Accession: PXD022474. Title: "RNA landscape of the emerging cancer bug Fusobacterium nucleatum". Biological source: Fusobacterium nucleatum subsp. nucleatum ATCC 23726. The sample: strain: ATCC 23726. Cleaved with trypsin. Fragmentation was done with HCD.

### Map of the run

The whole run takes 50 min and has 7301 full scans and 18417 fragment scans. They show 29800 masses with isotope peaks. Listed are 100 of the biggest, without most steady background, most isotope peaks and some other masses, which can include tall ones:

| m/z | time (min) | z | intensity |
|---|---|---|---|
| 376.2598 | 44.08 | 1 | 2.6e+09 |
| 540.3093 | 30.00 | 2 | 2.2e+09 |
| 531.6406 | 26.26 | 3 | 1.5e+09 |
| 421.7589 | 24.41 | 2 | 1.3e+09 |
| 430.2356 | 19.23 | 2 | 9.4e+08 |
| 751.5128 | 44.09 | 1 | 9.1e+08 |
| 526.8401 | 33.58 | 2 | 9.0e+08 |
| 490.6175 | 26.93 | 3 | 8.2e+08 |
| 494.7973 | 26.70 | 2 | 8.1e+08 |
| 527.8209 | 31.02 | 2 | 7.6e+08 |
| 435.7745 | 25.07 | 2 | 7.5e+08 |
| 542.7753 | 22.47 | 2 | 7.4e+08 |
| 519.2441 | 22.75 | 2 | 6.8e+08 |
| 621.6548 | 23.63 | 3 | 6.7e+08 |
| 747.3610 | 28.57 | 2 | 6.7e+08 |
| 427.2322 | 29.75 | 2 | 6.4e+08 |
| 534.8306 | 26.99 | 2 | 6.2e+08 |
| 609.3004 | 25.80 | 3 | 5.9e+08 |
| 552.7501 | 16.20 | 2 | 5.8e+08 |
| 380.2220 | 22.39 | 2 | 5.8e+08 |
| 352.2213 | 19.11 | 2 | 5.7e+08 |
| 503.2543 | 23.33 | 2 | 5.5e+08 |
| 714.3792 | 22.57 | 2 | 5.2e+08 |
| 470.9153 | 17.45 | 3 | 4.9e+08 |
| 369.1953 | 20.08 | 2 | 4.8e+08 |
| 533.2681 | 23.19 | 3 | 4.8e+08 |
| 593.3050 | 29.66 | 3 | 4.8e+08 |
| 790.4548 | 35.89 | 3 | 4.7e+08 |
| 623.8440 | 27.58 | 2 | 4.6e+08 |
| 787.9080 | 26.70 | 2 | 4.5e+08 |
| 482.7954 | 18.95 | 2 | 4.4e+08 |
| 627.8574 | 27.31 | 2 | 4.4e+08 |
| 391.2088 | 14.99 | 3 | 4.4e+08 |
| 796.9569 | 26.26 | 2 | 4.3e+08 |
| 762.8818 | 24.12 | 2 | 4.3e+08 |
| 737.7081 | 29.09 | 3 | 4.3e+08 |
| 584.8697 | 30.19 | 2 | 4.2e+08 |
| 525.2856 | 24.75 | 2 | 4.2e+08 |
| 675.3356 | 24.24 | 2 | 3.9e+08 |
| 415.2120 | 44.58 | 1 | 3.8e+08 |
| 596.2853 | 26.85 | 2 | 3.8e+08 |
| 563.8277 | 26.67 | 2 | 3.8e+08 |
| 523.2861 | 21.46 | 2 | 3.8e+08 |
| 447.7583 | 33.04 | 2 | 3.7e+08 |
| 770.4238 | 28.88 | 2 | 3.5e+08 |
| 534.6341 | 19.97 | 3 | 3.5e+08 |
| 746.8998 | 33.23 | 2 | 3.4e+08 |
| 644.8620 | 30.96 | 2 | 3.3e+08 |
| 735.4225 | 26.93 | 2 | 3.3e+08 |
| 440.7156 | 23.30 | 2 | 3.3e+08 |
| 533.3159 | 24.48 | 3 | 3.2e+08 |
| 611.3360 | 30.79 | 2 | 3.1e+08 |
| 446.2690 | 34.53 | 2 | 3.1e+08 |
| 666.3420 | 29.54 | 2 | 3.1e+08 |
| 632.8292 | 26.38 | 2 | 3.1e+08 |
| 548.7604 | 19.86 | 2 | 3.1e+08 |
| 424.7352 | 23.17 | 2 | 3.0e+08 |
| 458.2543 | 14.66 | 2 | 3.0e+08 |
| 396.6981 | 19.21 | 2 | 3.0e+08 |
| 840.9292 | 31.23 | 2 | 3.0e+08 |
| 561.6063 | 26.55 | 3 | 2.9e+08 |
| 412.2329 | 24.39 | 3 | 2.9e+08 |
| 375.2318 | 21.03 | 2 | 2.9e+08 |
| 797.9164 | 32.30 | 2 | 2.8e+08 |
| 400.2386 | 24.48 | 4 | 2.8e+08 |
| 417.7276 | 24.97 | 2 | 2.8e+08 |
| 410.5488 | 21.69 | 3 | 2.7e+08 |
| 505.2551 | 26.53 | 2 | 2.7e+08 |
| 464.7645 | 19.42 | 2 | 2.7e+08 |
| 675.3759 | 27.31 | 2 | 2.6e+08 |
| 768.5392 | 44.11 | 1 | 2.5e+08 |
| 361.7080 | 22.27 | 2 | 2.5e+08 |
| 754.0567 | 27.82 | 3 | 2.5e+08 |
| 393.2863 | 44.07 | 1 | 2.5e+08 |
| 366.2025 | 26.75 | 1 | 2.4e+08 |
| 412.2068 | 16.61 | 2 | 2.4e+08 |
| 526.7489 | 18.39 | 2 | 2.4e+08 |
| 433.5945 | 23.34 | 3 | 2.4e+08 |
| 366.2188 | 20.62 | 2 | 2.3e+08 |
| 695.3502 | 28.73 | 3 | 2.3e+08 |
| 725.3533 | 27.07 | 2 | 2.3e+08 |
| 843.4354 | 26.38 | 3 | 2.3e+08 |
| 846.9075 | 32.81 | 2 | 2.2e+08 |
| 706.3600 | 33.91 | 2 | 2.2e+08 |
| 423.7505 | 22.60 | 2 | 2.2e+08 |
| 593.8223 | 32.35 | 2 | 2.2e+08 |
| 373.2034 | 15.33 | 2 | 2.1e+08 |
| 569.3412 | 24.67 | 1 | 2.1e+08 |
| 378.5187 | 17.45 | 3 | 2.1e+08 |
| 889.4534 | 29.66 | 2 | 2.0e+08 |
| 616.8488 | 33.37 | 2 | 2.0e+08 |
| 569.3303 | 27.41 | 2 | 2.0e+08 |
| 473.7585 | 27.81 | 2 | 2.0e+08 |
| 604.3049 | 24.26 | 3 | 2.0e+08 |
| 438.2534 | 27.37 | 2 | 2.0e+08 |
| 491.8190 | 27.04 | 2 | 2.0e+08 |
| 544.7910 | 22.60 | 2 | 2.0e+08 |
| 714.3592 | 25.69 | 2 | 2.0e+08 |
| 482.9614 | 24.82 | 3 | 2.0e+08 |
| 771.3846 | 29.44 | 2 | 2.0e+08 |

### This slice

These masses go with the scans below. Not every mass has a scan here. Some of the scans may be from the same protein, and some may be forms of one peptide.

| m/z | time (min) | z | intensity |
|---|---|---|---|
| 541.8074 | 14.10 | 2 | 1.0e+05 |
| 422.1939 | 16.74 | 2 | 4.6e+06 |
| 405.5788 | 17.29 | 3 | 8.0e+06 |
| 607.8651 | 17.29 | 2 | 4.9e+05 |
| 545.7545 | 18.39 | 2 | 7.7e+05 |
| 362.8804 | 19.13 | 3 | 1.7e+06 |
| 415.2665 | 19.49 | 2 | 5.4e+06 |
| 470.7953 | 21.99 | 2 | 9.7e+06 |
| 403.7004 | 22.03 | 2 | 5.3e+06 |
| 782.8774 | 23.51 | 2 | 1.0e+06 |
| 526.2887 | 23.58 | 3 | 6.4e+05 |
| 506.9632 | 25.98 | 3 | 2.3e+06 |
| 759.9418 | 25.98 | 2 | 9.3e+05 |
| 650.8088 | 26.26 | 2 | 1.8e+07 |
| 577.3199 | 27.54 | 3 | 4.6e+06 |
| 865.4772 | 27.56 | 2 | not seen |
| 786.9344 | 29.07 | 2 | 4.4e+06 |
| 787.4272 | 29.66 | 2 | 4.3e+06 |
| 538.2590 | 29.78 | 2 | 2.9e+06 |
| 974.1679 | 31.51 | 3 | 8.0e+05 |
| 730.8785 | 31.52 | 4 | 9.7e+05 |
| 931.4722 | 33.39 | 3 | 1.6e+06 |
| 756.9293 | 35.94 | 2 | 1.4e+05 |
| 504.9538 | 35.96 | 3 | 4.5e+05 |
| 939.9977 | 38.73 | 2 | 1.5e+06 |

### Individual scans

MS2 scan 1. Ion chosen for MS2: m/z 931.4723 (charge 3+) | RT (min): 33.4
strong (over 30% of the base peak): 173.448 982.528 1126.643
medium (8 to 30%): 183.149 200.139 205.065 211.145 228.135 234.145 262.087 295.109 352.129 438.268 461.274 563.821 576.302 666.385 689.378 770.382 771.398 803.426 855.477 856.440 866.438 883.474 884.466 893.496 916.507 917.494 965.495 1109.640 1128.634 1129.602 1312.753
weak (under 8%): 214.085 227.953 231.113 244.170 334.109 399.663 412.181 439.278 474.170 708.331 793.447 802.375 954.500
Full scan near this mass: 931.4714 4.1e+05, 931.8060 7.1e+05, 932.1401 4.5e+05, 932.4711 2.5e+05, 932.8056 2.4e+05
Assigned peaks: 234.145 is y2; 461.274 is y4; 576.302 is y5; 689.378 is y6; 803.426 is y7; 916.507 is y8; 1126.643 is y10; 563.821 is y10++; 770.382 is b7; 883.474 is b8; 982.528 is b9; 1129.602 is b10; 1109.640 is y10-NH3; 412.181 is b4-NH3; 866.438 is b8-NH3; 965.495 is b9-NH3; 183.149 is int(PL-CO); 200.139 is int(NL-CO); 205.065 is int(M[Oxidation]G); 211.145 is int(PL); 228.135 is int(NL); 262.087 is int(GM[Oxidation]G); 295.109 is int(FM[Oxidation]); 334.109 is int(M[Oxidation]GE); 438.268 is int(PLLN); 666.385 is int(PLLNID)
Possible peptides:
* KGENLNNLVFM[Oxidation]GM[Oxidation]GEPLLNIDNLSK [probable, 90%]
Protein: Probable dual-specificity RNA methyltransferase RlmN (rlmN, Q8RFZ9)

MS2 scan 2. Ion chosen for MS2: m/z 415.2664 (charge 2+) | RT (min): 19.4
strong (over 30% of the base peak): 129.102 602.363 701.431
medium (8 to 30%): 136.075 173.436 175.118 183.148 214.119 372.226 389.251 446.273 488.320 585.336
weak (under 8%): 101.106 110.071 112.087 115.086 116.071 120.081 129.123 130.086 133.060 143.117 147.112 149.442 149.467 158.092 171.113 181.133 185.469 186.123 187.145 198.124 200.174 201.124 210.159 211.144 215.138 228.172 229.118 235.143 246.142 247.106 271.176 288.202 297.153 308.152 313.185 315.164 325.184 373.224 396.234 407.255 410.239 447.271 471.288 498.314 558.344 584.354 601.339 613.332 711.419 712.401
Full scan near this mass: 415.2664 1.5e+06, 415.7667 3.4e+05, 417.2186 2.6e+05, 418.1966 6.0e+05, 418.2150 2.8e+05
Assigned peaks: 175.118 is y1; 288.202 is y2; 389.251 is y3; 488.320 is y4; 602.363 is y5; 701.431 is y6; 228.172 is b2; 158.092 is y1-NH3; 271.176 is y2-NH3; 372.226 is y3-NH3; 471.288 is y4-NH3; 584.354 is y5-H2O; 585.336 is y5-NH3; 210.159 is b2-H2O; 211.144 is b2-NH3; 325.184 is b3-NH3; 101.106 is a1; 200.174 is a2; 186.123 is int(VN-CO); 187.145 is int(TL-CO); 201.124 is int(VT); 214.119 is int(VN); 215.138 is int(TL); 313.185 is int(VNV); 315.164 is int(NVT); 112.087 is R-NH3 immonium
Possible peptides:
* KVNVTLR [secure, 99%]
Protein: Probable dual-specificity RNA methyltransferase RlmN (rlmN, Q8RFZ9)

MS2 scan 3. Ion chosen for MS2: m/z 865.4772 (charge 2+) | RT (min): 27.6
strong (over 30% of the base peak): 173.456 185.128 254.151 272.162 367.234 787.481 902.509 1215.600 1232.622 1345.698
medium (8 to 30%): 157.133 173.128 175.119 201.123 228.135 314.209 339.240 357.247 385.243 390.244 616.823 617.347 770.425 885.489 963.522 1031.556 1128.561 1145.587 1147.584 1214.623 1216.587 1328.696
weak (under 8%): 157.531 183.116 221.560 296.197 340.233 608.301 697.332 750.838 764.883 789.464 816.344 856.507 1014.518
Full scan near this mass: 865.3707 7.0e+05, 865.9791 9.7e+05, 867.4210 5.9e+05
Assigned peaks: 175.119 is y1; 390.244 is y3; 787.481 is y7; 902.509 is y8; 1031.556 is y9; 1145.587 is y10; 1232.622 is y11; 616.823 is y11++; 1345.698 is y12; 185.128 is b2; 272.162 is b3; 385.243 is b4; 885.489 is y8-NH3; 1014.518 is y9-NH3; 1128.561 is y10-NH3; 1214.623 is y11-H2O; 1215.600 is y11-NH3; 608.301 is y11-NH3++; 1328.696 is y12-NH3; 254.151 is b3-H2O; 367.234 is b4-H2O; 157.133 is a2; 357.247 is a4; 173.128 is int(LS-CO); 201.123 is int(LS); 228.135 is int(IN); 296.197 is int(LSI-H2O); 314.209 is int(LSI)
Possible peptides:
* ALSIISNEN[Deamidated]GINISKR [secure, 98%]
Protein: Probable dual-specificity RNA methyltransferase RlmN (rlmN, Q8RFZ9)

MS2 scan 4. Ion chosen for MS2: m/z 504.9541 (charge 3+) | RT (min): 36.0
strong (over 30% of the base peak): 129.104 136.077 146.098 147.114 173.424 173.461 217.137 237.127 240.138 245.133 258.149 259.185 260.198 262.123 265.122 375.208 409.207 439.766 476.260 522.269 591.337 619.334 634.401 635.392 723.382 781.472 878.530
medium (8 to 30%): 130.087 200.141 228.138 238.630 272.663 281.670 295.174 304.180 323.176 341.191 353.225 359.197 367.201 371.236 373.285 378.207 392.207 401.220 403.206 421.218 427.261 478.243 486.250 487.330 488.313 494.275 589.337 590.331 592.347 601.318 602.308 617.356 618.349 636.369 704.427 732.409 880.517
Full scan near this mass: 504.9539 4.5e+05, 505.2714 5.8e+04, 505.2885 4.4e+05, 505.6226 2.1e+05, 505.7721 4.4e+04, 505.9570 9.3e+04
Assigned peaks: 147.114 is y1; 260.198 is y2; 373.285 is y3; 487.330 is y4; 634.401 is y5; 781.472 is y6; 878.530 is y7; 439.766 is y7++; 258.149 is b2; 359.197 is b3; 522.269 is b4; 732.409 is b6; 129.104 is y1-H2O; 130.087 is y1-NH3; 240.138 is b2-H2O; 341.191 is b3-H2O; 375.208 is int(FNL); 378.207 is int(TYI); 619.334 is int(PFFNL); 136.077 is Y immonium
Possible peptides:
* EKTYIPFFNLLK [secure, 99%]
Protein: Probable dual-specificity RNA methyltransferase RlmN (rlmN, Q8RFZ9)

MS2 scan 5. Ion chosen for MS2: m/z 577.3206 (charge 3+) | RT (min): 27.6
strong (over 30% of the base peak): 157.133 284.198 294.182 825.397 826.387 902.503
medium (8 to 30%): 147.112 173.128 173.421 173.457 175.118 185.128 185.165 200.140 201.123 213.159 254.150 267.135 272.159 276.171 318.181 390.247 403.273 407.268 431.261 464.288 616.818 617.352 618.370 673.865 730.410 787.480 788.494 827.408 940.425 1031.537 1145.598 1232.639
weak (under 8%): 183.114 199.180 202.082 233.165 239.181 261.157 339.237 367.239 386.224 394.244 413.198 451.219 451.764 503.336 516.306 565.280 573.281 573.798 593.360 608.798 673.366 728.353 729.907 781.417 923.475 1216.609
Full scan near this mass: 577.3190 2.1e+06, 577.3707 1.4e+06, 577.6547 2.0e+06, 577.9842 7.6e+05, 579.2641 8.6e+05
Same neutral mass as scan 3, in a different charge state and at about the same time. Recurring here: scan 3's y1, y3, y7, y8, y9, y10, y11 and y11++.
Assigned peaks: 175.118 is y1; 390.247 is y3; 503.336 is y4; 787.480 is y7; 394.244 is y7++; 902.503 is y8; 451.764 is y8++; 1031.537 is y9; 1145.598 is y10; 1232.639 is y11; 616.818 is y11++; 673.366 is y12++; 729.907 is y13++; 185.128 is b2; 272.159 is b3; 254.150 is b3-H2O; 367.239 is b4-H2O; 157.133 is a2; 673.865 is y12++ isotope
Possible peptides:
* ALSIISNEN[Deamidated]GINISKR [secure, 99%]
Protein: Probable dual-specificity RNA methyltransferase RlmN (rlmN, Q8RFZ9)

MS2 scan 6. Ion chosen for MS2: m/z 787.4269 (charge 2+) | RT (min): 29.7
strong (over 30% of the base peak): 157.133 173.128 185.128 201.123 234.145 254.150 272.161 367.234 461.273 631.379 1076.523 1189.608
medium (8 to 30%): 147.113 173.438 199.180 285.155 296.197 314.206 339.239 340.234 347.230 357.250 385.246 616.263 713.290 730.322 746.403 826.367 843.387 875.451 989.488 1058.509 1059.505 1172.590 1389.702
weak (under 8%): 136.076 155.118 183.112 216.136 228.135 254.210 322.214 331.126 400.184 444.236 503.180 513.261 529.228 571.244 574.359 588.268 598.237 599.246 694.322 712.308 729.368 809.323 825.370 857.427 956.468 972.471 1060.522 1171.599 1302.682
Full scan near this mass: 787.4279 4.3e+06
Relative to scan 3, the neutral mass is about 156.10 Da lighter. Shared peaks include scan 3's b2, b3 and b4. Shifted by that mass: that scan's y3 to 234.145 (y2 here), y7 to 631.379 (y6 here), y8 to 746.403 (y7 here), y9 to 875.451 (y8 here), y10 to 989.488 (y9 here).
Assigned peaks: 147.113 is y1; 234.145 is y2; 347.230 is y3; 461.273 is y4; 574.359 is y5; 631.379 is y6; 746.403 is y7; 875.451 is y8; 989.488 is y9; 1076.523 is y10; 1189.608 is y11; 1302.682 is y12; 1389.702 is y13; 185.128 is b2; 272.161 is b3; 385.246 is b4; 216.136 is y2-H2O; 729.368 is y7-NH3; 857.427 is y8-H2O; 972.471 is y9-NH3; 1058.509 is y10-H2O; 1059.505 is y10-NH3; 1171.599 is y11-H2O; 1172.590 is y11-NH3; 254.150 is b3-H2O; 367.234 is b4-H2O; 157.133 is a2; 357.250 is a4; 173.128 is int(LS-CO); 183.112 is int(LS-H2O); 201.123 is int(LS); 228.135 is int(IN); 285.155 is int(GIN); 296.197 is int(LSI-H2O); 314.206 is int(LSI); 331.126 is int(SNE); 400.184 is int(N[Deamidated]GIN)
Possible peptides:
* ALSIISNEN[Deamidated]GINISK [secure, 99%]
Protein: Probable dual-specificity RNA methyltransferase RlmN (rlmN, Q8RFZ9)

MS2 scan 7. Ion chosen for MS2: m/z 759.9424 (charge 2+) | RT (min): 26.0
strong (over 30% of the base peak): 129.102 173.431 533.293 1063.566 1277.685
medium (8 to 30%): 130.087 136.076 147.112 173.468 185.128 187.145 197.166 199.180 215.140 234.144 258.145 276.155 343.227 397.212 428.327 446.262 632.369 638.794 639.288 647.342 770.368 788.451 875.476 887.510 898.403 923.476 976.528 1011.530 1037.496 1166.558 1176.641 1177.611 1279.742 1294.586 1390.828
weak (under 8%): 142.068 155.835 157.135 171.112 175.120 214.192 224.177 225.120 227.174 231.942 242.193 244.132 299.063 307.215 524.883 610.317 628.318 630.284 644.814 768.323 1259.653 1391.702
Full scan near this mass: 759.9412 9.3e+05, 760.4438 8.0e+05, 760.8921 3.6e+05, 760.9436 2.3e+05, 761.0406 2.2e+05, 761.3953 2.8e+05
Assigned peaks: 147.112 is y1; 276.155 is y2; 446.262 is y4; 533.293 is y5; 632.369 is y6; 875.476 is y9; 976.528 is y10; 1063.566 is y11; 1176.641 is y12; 1277.685 is y13; 343.227 is b3; 788.451 is b8; 887.510 is b9; 129.102 is y1-H2O; 130.087 is y1-NH3; 258.145 is y2-H2O; 224.177 is b2-H2O; 214.192 is a2
Possible peptides:
* KITISTSGVVSGIEK [secure, 99%]
Protein: Probable dual-specificity RNA methyltransferase RlmN (rlmN, Q8RFZ9)

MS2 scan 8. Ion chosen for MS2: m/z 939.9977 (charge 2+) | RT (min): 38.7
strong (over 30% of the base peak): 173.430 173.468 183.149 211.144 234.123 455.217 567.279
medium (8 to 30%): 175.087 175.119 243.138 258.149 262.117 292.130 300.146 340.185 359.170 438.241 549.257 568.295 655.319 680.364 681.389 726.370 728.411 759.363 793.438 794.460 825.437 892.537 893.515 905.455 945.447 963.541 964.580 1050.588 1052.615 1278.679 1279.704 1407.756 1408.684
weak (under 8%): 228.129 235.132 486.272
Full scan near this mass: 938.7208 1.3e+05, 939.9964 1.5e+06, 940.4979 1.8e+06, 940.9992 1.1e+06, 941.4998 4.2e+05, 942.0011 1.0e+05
Assigned peaks: 438.241 is y3; 567.279 is y4; 680.364 is y5; 793.438 is y6; 963.541 is y8; 1050.588 is y9; 1278.679 is y11; 1407.756 is y12; 262.117 is b2; 359.170 is b3; 258.149 is y2-NH3; 549.257 is y4-H2O; 234.123 is a2; 340.185 is int(PLE); 455.217 is int(PLED); 568.295 is int(PLEDL)
Possible peptides:
* NFPLEDLSAVLIEYQK [secure, 99%]
Protein: Probable dual-specificity RNA methyltransferase RlmN (rlmN, Q8RFZ9)

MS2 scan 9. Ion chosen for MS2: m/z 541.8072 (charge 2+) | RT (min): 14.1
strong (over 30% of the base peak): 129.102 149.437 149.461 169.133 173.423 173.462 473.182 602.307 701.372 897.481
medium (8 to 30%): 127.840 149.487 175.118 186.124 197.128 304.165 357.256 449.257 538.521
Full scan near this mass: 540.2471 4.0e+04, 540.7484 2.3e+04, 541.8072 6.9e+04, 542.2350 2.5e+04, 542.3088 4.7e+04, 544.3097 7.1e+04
Assigned peaks: 175.118 is y1; 602.307 is y5; 701.372 is y6; 897.481 is y8; 449.257 is y8++; 186.124 is b2
Possible peptides:
* GKPVVAQNNR [probable, 85%]
* anything else [outside chance, 15%]
Protein: DNA-directed RNA polymerase subunit beta' (rpoC, Q8RHI7)

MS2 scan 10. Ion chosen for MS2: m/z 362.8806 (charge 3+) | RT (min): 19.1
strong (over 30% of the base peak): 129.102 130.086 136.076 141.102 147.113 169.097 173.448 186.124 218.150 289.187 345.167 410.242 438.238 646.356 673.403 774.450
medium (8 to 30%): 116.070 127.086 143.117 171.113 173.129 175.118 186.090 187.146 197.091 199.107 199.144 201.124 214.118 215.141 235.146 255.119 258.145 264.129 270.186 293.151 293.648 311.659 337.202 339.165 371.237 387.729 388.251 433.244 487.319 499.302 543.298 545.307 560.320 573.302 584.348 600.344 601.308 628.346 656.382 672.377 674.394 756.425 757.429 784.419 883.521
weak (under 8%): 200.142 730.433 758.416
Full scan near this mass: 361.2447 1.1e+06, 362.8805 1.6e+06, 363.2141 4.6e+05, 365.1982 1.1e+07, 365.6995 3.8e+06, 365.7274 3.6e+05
Assigned peaks: 147.113 is y1; 560.320 is y4; 673.403 is y5; 337.202 is y5++; 774.450 is y6; 387.729 is y6++; 214.118 is b2; 129.102 is y1-H2O; 130.086 is y1-NH3; 258.145 is y2-H2O; 543.298 is y4-NH3; 656.382 is y5-NH3; 756.425 is y6-H2O; 757.429 is y6-NH3; 197.091 is b2-NH3; 186.124 is a2; 499.302 is int(TLRQ)
Possible peptides:
* VNVTLRQEK [secure, 99%]
Protein: Probable dual-specificity RNA methyltransferase RlmN (rlmN, Q8RFZ9)

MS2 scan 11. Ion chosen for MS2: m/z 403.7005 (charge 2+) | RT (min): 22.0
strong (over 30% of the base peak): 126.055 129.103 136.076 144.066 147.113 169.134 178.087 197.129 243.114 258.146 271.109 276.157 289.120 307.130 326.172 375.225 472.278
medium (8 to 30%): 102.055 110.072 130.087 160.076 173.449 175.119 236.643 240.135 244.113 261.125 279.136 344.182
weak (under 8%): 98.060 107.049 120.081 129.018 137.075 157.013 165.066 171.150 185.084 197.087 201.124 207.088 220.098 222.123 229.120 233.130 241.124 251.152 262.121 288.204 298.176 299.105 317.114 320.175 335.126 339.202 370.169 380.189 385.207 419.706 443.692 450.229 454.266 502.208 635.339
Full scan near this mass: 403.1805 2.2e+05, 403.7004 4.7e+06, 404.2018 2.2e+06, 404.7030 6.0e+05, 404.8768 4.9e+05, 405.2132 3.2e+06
Assigned peaks: none
Possible peptides: none found

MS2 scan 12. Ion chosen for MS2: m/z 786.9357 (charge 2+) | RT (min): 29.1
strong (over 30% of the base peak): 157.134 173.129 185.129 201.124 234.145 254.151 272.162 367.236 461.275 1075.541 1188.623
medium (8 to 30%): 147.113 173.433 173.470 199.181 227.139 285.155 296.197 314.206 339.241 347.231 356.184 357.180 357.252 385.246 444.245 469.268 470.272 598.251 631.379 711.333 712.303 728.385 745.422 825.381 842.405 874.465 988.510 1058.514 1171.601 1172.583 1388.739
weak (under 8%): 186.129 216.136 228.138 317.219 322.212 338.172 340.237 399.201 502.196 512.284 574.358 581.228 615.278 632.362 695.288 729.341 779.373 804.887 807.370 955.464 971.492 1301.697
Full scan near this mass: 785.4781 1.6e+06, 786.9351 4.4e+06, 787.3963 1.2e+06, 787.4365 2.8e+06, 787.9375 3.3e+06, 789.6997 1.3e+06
Against scan 6, the neutral mass is about 0.98 Da lighter. Recurring here: that scan's b3, b4, y1, y2, y3, y4, y5 and y6. Moved by the same mass: scan 6's y7 to 745.422, y8 to 874.465, y9 to 988.510, y10 to 1075.541, y11 to 1188.623.
Assigned peaks: 147.113 is y1; 234.145 is y2; 347.231 is y3; 461.275 is y4; 574.358 is y5; 631.379 is y6; 745.422 is y7; 874.465 is y8; 988.510 is y9; 1075.541 is y10; 1188.623 is y11; 1301.697 is y12; 1388.739 is y13; 185.129 is b2; 272.162 is b3; 385.246 is b4; 216.136 is y2-H2O; 444.245 is y4-NH3; 971.492 is y9-NH3; 1058.514 is y10-NH3; 1171.601 is y11-NH3; 254.151 is b3-H2O; 367.236 is b4-H2O; 157.134 is a2; 357.252 is a4; 173.129 is int(LS-CO); 201.124 is int(LS); 285.155 is int(NGI); 296.197 is int(LSI-H2O); 314.206 is int(LSI); 399.201 is int(NGIN)
Possible peptides:
* ALSIISNENGINISK [secure, 99%]
Protein: Probable dual-specificity RNA methyltransferase RlmN (rlmN, Q8RFZ9)

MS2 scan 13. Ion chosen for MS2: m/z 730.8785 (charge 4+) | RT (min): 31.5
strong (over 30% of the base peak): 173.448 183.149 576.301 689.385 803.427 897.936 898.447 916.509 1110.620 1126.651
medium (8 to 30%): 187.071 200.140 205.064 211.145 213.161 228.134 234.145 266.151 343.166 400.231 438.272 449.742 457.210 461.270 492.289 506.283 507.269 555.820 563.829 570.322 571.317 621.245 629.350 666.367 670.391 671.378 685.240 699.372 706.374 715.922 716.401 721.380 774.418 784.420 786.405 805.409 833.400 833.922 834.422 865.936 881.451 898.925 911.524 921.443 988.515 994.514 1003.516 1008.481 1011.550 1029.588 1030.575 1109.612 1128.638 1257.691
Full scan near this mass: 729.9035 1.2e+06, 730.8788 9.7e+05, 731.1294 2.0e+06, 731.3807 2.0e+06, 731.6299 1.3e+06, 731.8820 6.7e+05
Compared with scan 1, this peptide measures about 128.09 Da heavier. Shared peaks include scan 1's y2, y4, y5, y6, y7, y8, y10 and y10++. Moved by the same mass: that scan's b8 to 1011.550 (b9 here), b9 to 1110.620 (b10 here), b10 to 1257.691 (b11 here).
Assigned peaks: 234.145 is y2; 461.270 is y4; 576.301 is y5; 689.385 is y6; 803.427 is y7; 916.509 is y8; 1029.588 is y9; 1126.651 is y10; 563.829 is y10++; 670.391 is b6; 784.420 is b7; 449.742 is b8++; 1011.550 is b9; 506.283 is b9++; 1110.620 is b10; 555.820 is b10++; 1257.691 is b11; 629.350 is b11++; 833.400 is b15++; 897.936 is b16++; 671.378 is y6-H2O; 786.405 is y7-NH3; 1109.612 is y10-NH3; 721.380 is y13-H2O++; 1003.516 is y18-NH3++; 881.451 is b8-NH3; 994.514 is b9-NH3; 183.149 is int(PL-CO); 187.071 is int(GE); 200.140 is int(NL-CO); 205.064 is int(M[Oxidation]G); 211.145 is int(PL); 213.161 is int(LV); 228.134 is int(NL); 438.272 is int(PLLN)
Possible peptides:
* KKGENLNNLVFM[Oxidation]GM[Oxidation]GEPLLNIDNLSK [secure, 99%]
Protein: Probable dual-specificity RNA methyltransferase RlmN (rlmN, Q8RFZ9)

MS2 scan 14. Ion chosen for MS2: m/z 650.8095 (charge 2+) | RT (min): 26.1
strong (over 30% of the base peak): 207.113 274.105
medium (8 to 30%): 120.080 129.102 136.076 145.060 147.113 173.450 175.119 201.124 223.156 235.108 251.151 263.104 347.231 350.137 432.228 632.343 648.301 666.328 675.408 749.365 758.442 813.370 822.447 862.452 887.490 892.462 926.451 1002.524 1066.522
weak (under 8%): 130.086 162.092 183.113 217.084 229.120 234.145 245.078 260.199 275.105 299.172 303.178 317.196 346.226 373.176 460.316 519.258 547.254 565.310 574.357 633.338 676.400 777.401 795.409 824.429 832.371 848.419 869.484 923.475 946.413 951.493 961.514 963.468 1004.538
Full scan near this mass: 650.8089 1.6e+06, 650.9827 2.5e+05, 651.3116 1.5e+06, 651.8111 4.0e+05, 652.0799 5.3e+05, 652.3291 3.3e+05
Assigned peaks: 147.113 is y1; 260.199 is y2; 347.231 is y3; 460.316 is y4; 574.357 is y5; 675.408 is y6; 822.447 is y7; 951.493 is y8; 1066.522 is y9; 235.108 is b2; 350.137 is b3; 129.102 is y1-H2O; 130.086 is y1-NH3; 758.442 is y7-CH4SO; 887.490 is y8-CH4SO; 1002.524 is y9-CH4SO; 207.113 is a2; 120.080 is F immonium
Possible peptides:
* SFDEM[Oxidation]TNLSLK [secure, 99%]
Protein: Probable dual-specificity RNA methyltransferase RlmN (rlmN, Q8RFZ9)
Likely also present: SGEVLM[Oxidation]FENTR, charge 2, m/z 649.81; its peaks: 145.060 is b2; 175.119 is y1; 274.105 is b3; 373.176 is b4; 519.258 is y4; 666.328 is y5; 926.451 is y7

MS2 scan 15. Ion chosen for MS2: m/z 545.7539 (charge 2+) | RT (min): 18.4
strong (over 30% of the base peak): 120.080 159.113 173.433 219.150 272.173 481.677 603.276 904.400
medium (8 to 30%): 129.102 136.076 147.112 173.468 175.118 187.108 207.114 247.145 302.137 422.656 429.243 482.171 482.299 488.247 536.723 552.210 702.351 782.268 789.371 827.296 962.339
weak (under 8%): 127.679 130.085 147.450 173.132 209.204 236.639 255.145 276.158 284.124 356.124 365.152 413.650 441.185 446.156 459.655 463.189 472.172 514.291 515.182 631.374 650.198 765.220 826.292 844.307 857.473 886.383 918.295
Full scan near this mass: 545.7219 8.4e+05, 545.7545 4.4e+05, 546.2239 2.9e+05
Assigned peaks: 175.118 is y1; 272.173 is y2; 488.247 is y4; 603.276 is y5; 702.351 is y6; 789.371 is y7; 904.400 is y8; 187.108 is b2; 302.137 is b3; 255.145 is y2-NH3; 886.383 is y8-H2O; 284.124 is b3-H2O; 159.113 is a2
Possible peptides:
* SVDSVDSEPR [secure, 99%]
Protein: DNA-directed RNA polymerase subunit beta' (rpoC, Q8RHI7)

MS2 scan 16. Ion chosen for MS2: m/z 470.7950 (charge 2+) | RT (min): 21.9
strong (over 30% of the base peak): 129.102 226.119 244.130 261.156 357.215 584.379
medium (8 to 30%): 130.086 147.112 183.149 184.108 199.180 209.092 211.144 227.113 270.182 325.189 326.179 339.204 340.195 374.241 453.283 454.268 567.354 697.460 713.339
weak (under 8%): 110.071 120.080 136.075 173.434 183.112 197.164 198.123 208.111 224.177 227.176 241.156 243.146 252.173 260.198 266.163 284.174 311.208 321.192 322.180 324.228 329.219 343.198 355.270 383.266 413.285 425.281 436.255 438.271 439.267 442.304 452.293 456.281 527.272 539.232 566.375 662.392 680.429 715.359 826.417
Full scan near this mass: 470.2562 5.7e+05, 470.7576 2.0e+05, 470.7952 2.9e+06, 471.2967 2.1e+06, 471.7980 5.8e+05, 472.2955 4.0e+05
Assigned peaks: 147.112 is y1; 261.156 is y2; 374.241 is y3; 584.379 is y5; 697.460 is y6; 413.285 is y7++; 244.130 is b2; 357.215 is b3; 567.354 is b5; 284.174 is b5++; 680.429 is b6; 129.102 is y1-H2O; 130.086 is y1-NH3; 243.146 is y2-H2O; 453.283 is y4-H2O; 454.268 is y4-NH3; 226.119 is b2-H2O; 339.204 is b3-H2O; 452.293 is b4-H2O; 329.219 is a3; 183.149 is int(IP-CO); 199.180 is int(II-CO); 211.144 is int(IP); 227.176 is int(II); 324.228 is int(IIP); 325.189 is int(PIN); 355.270 is int(KII); 438.271 is int(IPIN)
Possible peptides:
* DKIIPINK [uncertain, 45%]
* DKIIPLNK [uncertain, 45%]
* anything else [outside chance, 10%]
Leucine and isoleucine cannot be told apart here.
Protein: Probable dual-specificity RNA methyltransferase RlmN (rlmN, Q8RFZ9)

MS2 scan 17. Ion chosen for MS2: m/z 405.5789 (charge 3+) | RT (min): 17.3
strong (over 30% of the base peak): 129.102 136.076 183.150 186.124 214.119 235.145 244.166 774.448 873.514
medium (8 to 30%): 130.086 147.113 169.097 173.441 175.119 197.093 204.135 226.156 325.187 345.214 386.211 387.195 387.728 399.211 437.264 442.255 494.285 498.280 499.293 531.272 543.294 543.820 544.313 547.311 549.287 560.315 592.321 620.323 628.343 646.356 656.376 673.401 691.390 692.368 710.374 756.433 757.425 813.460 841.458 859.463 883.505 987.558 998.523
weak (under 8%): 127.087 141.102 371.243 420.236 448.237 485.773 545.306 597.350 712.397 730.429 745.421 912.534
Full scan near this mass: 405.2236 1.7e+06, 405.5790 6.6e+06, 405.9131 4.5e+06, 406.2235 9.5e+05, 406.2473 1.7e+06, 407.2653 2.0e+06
Against scan 10, this peptide measures about 128.09 Da heavier. The peaks in common include that scan's y1, y4, y5, y6 and y6++.
Assigned peaks: 147.113 is y1; 560.315 is y4; 673.401 is y5; 774.448 is y6; 387.728 is y6++; 873.514 is y7; 437.264 is y7++; 987.558 is y8; 494.285 is y8++; 543.820 is y9++; 129.102 is y1-H2O; 130.086 is y1-NH3; 386.211 is y3-H2O; 543.294 is y4-NH3; 656.376 is y5-NH3; 756.433 is y6-H2O; 757.425 is y6-NH3; 485.773 is y8-NH3++; 325.187 is b3-NH3; 371.243 is int(TLR)
Possible peptides:
* KVNVTLRQEK [secure, 99%]
Protein: Probable dual-specificity RNA methyltransferase RlmN (rlmN, Q8RFZ9)

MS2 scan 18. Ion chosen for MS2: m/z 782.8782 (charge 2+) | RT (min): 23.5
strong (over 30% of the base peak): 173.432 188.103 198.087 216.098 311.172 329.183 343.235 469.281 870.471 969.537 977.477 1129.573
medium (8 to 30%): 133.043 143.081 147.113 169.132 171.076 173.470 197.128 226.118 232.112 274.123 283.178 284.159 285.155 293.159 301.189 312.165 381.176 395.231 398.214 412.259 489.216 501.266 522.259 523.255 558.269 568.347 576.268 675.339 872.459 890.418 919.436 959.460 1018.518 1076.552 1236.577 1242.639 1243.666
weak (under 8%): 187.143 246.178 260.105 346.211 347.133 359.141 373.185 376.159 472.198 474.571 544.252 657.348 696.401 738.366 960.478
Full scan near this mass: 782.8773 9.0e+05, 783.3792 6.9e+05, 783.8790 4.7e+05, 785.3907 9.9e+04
Assigned peaks: none
Possible peptides: no confident match

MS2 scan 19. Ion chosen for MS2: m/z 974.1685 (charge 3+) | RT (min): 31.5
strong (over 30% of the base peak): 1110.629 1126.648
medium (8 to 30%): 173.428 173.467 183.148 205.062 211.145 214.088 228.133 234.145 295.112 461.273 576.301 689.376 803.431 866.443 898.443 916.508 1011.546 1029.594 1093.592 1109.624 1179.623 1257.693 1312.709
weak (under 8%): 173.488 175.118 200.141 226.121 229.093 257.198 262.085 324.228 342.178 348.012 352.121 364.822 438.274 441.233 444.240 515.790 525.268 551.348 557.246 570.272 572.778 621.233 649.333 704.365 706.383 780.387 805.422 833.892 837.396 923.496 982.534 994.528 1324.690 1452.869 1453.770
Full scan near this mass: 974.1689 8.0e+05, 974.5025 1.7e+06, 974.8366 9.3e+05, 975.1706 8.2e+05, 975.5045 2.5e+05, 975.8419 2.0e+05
Same neutral mass as scan 13, at another charge and at about the same time. The peaks in common include scan 13's y2, y4, y5, y6, y7, y8, y9 and y10.
Assigned peaks: 234.145 is y2; 461.273 is y4; 576.301 is y5; 689.376 is y6; 803.431 is y7; 916.508 is y8; 1029.594 is y9; 1126.648 is y10; 1312.709 is y12; 257.198 is b2; 1011.546 is b9; 1110.629 is b10; 1257.693 is b11; 444.240 is y4-NH3; 1109.624 is y10-NH3; 441.233 is b8-NH3++; 994.528 is b9-NH3; 1093.592 is b10-NH3; 183.148 is int(PL-CO); 200.141 is int(NL-CO); 205.062 is int(M[Oxidation]G); 211.145 is int(PL); 228.133 is int(NL); 229.093 is int(NN); 262.085 is int(GM[Oxidation]G); 295.112 is int(FM[Oxidation]); 324.228 is int(PLL); 342.178 is int(NLN); 438.274 is int(PLLN)
Possible peptides:
* KKGENLNNLVFM[Oxidation]GM[Oxidation]GEPLLNIDNLSK [secure, 99%]
Protein: Probable dual-specificity RNA methyltransferase RlmN (rlmN, Q8RFZ9)

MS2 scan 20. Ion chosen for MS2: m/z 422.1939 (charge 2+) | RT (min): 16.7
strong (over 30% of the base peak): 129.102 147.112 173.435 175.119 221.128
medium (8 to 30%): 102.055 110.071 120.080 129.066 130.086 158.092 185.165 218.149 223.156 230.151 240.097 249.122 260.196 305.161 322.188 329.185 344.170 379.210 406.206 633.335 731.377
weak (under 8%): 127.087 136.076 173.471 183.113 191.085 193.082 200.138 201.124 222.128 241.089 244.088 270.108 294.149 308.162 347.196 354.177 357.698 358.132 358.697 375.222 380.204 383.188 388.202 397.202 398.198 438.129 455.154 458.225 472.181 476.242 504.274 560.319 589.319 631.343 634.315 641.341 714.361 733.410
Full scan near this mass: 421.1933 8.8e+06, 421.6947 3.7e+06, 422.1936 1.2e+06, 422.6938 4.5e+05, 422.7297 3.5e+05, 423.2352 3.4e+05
Assigned peaks: none
Possible peptides: unknown

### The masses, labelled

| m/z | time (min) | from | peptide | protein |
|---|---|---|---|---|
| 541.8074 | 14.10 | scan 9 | GKPVVAQNNR | rpoC |
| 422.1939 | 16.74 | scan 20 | unknown | - |
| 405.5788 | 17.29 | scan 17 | KVNVTLRQEK | rlmN |
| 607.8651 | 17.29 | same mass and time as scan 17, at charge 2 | KVNVTLRQEK | rlmN |
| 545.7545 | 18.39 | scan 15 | SVDSVDSEPR | rpoC |
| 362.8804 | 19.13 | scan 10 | VNVTLRQEK | rlmN |
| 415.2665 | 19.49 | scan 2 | KVNVTLR | rlmN |
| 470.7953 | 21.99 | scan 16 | DKIIPINK (I or L uncertain) | rlmN |
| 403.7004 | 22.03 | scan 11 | unknown | - |
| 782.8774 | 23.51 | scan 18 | unknown | - |
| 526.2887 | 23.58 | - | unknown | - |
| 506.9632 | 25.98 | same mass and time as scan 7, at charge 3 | KITISTSGVVSGIEK | rlmN |
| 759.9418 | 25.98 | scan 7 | KITISTSGVVSGIEK | rlmN |
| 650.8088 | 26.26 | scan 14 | SFDEM[Oxidation]TNLSLK | rlmN |
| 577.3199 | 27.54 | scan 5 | ALSIISNEN[Deamidated]GINISKR | rlmN |
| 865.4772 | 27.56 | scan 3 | ALSIISNEN[Deamidated]GINISKR | rlmN |
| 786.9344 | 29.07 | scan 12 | ALSIISNENGINISK | rlmN |
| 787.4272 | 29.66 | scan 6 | ALSIISNEN[Deamidated]GINISK | rlmN |
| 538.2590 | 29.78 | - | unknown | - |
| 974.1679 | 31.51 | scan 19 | KKGENLNNLVFM[Oxidation]GM[Oxidation]GEPLLNIDNLSK | rlmN |
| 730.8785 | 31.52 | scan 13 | KKGENLNNLVFM[Oxidation]GM[Oxidation]GEPLLNIDNLSK | rlmN |
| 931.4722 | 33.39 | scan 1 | KGENLNNLVFM[Oxidation]GM[Oxidation]GEPLLNIDNLSK | rlmN |
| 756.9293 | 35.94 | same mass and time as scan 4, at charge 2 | EKTYIPFFNLLK | rlmN |
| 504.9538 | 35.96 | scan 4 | EKTYIPFFNLLK | rlmN |
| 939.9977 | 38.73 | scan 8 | NFPLEDLSAVLIEYQK | rlmN |

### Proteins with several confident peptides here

- Scans 1, 2, 3, 4, 5, 6, 7, 8, 10, 12, 13, 14, 16, 17 and 19: 12 peptides of Probable dual-specificity RNA methyltransferase RlmN (rlmN, Q8RFZ9). These scans cover residues 44-54, 61-72, 157-213, 236-259 and 329-338 of its 358 residues.
- Scans 9 and 15: 2 peptides of DNA-directed RNA polymerase subunit beta' (rpoC, Q8RHI7). These scans cover residues 302-311 and 1011-1020 of its 1319 residues.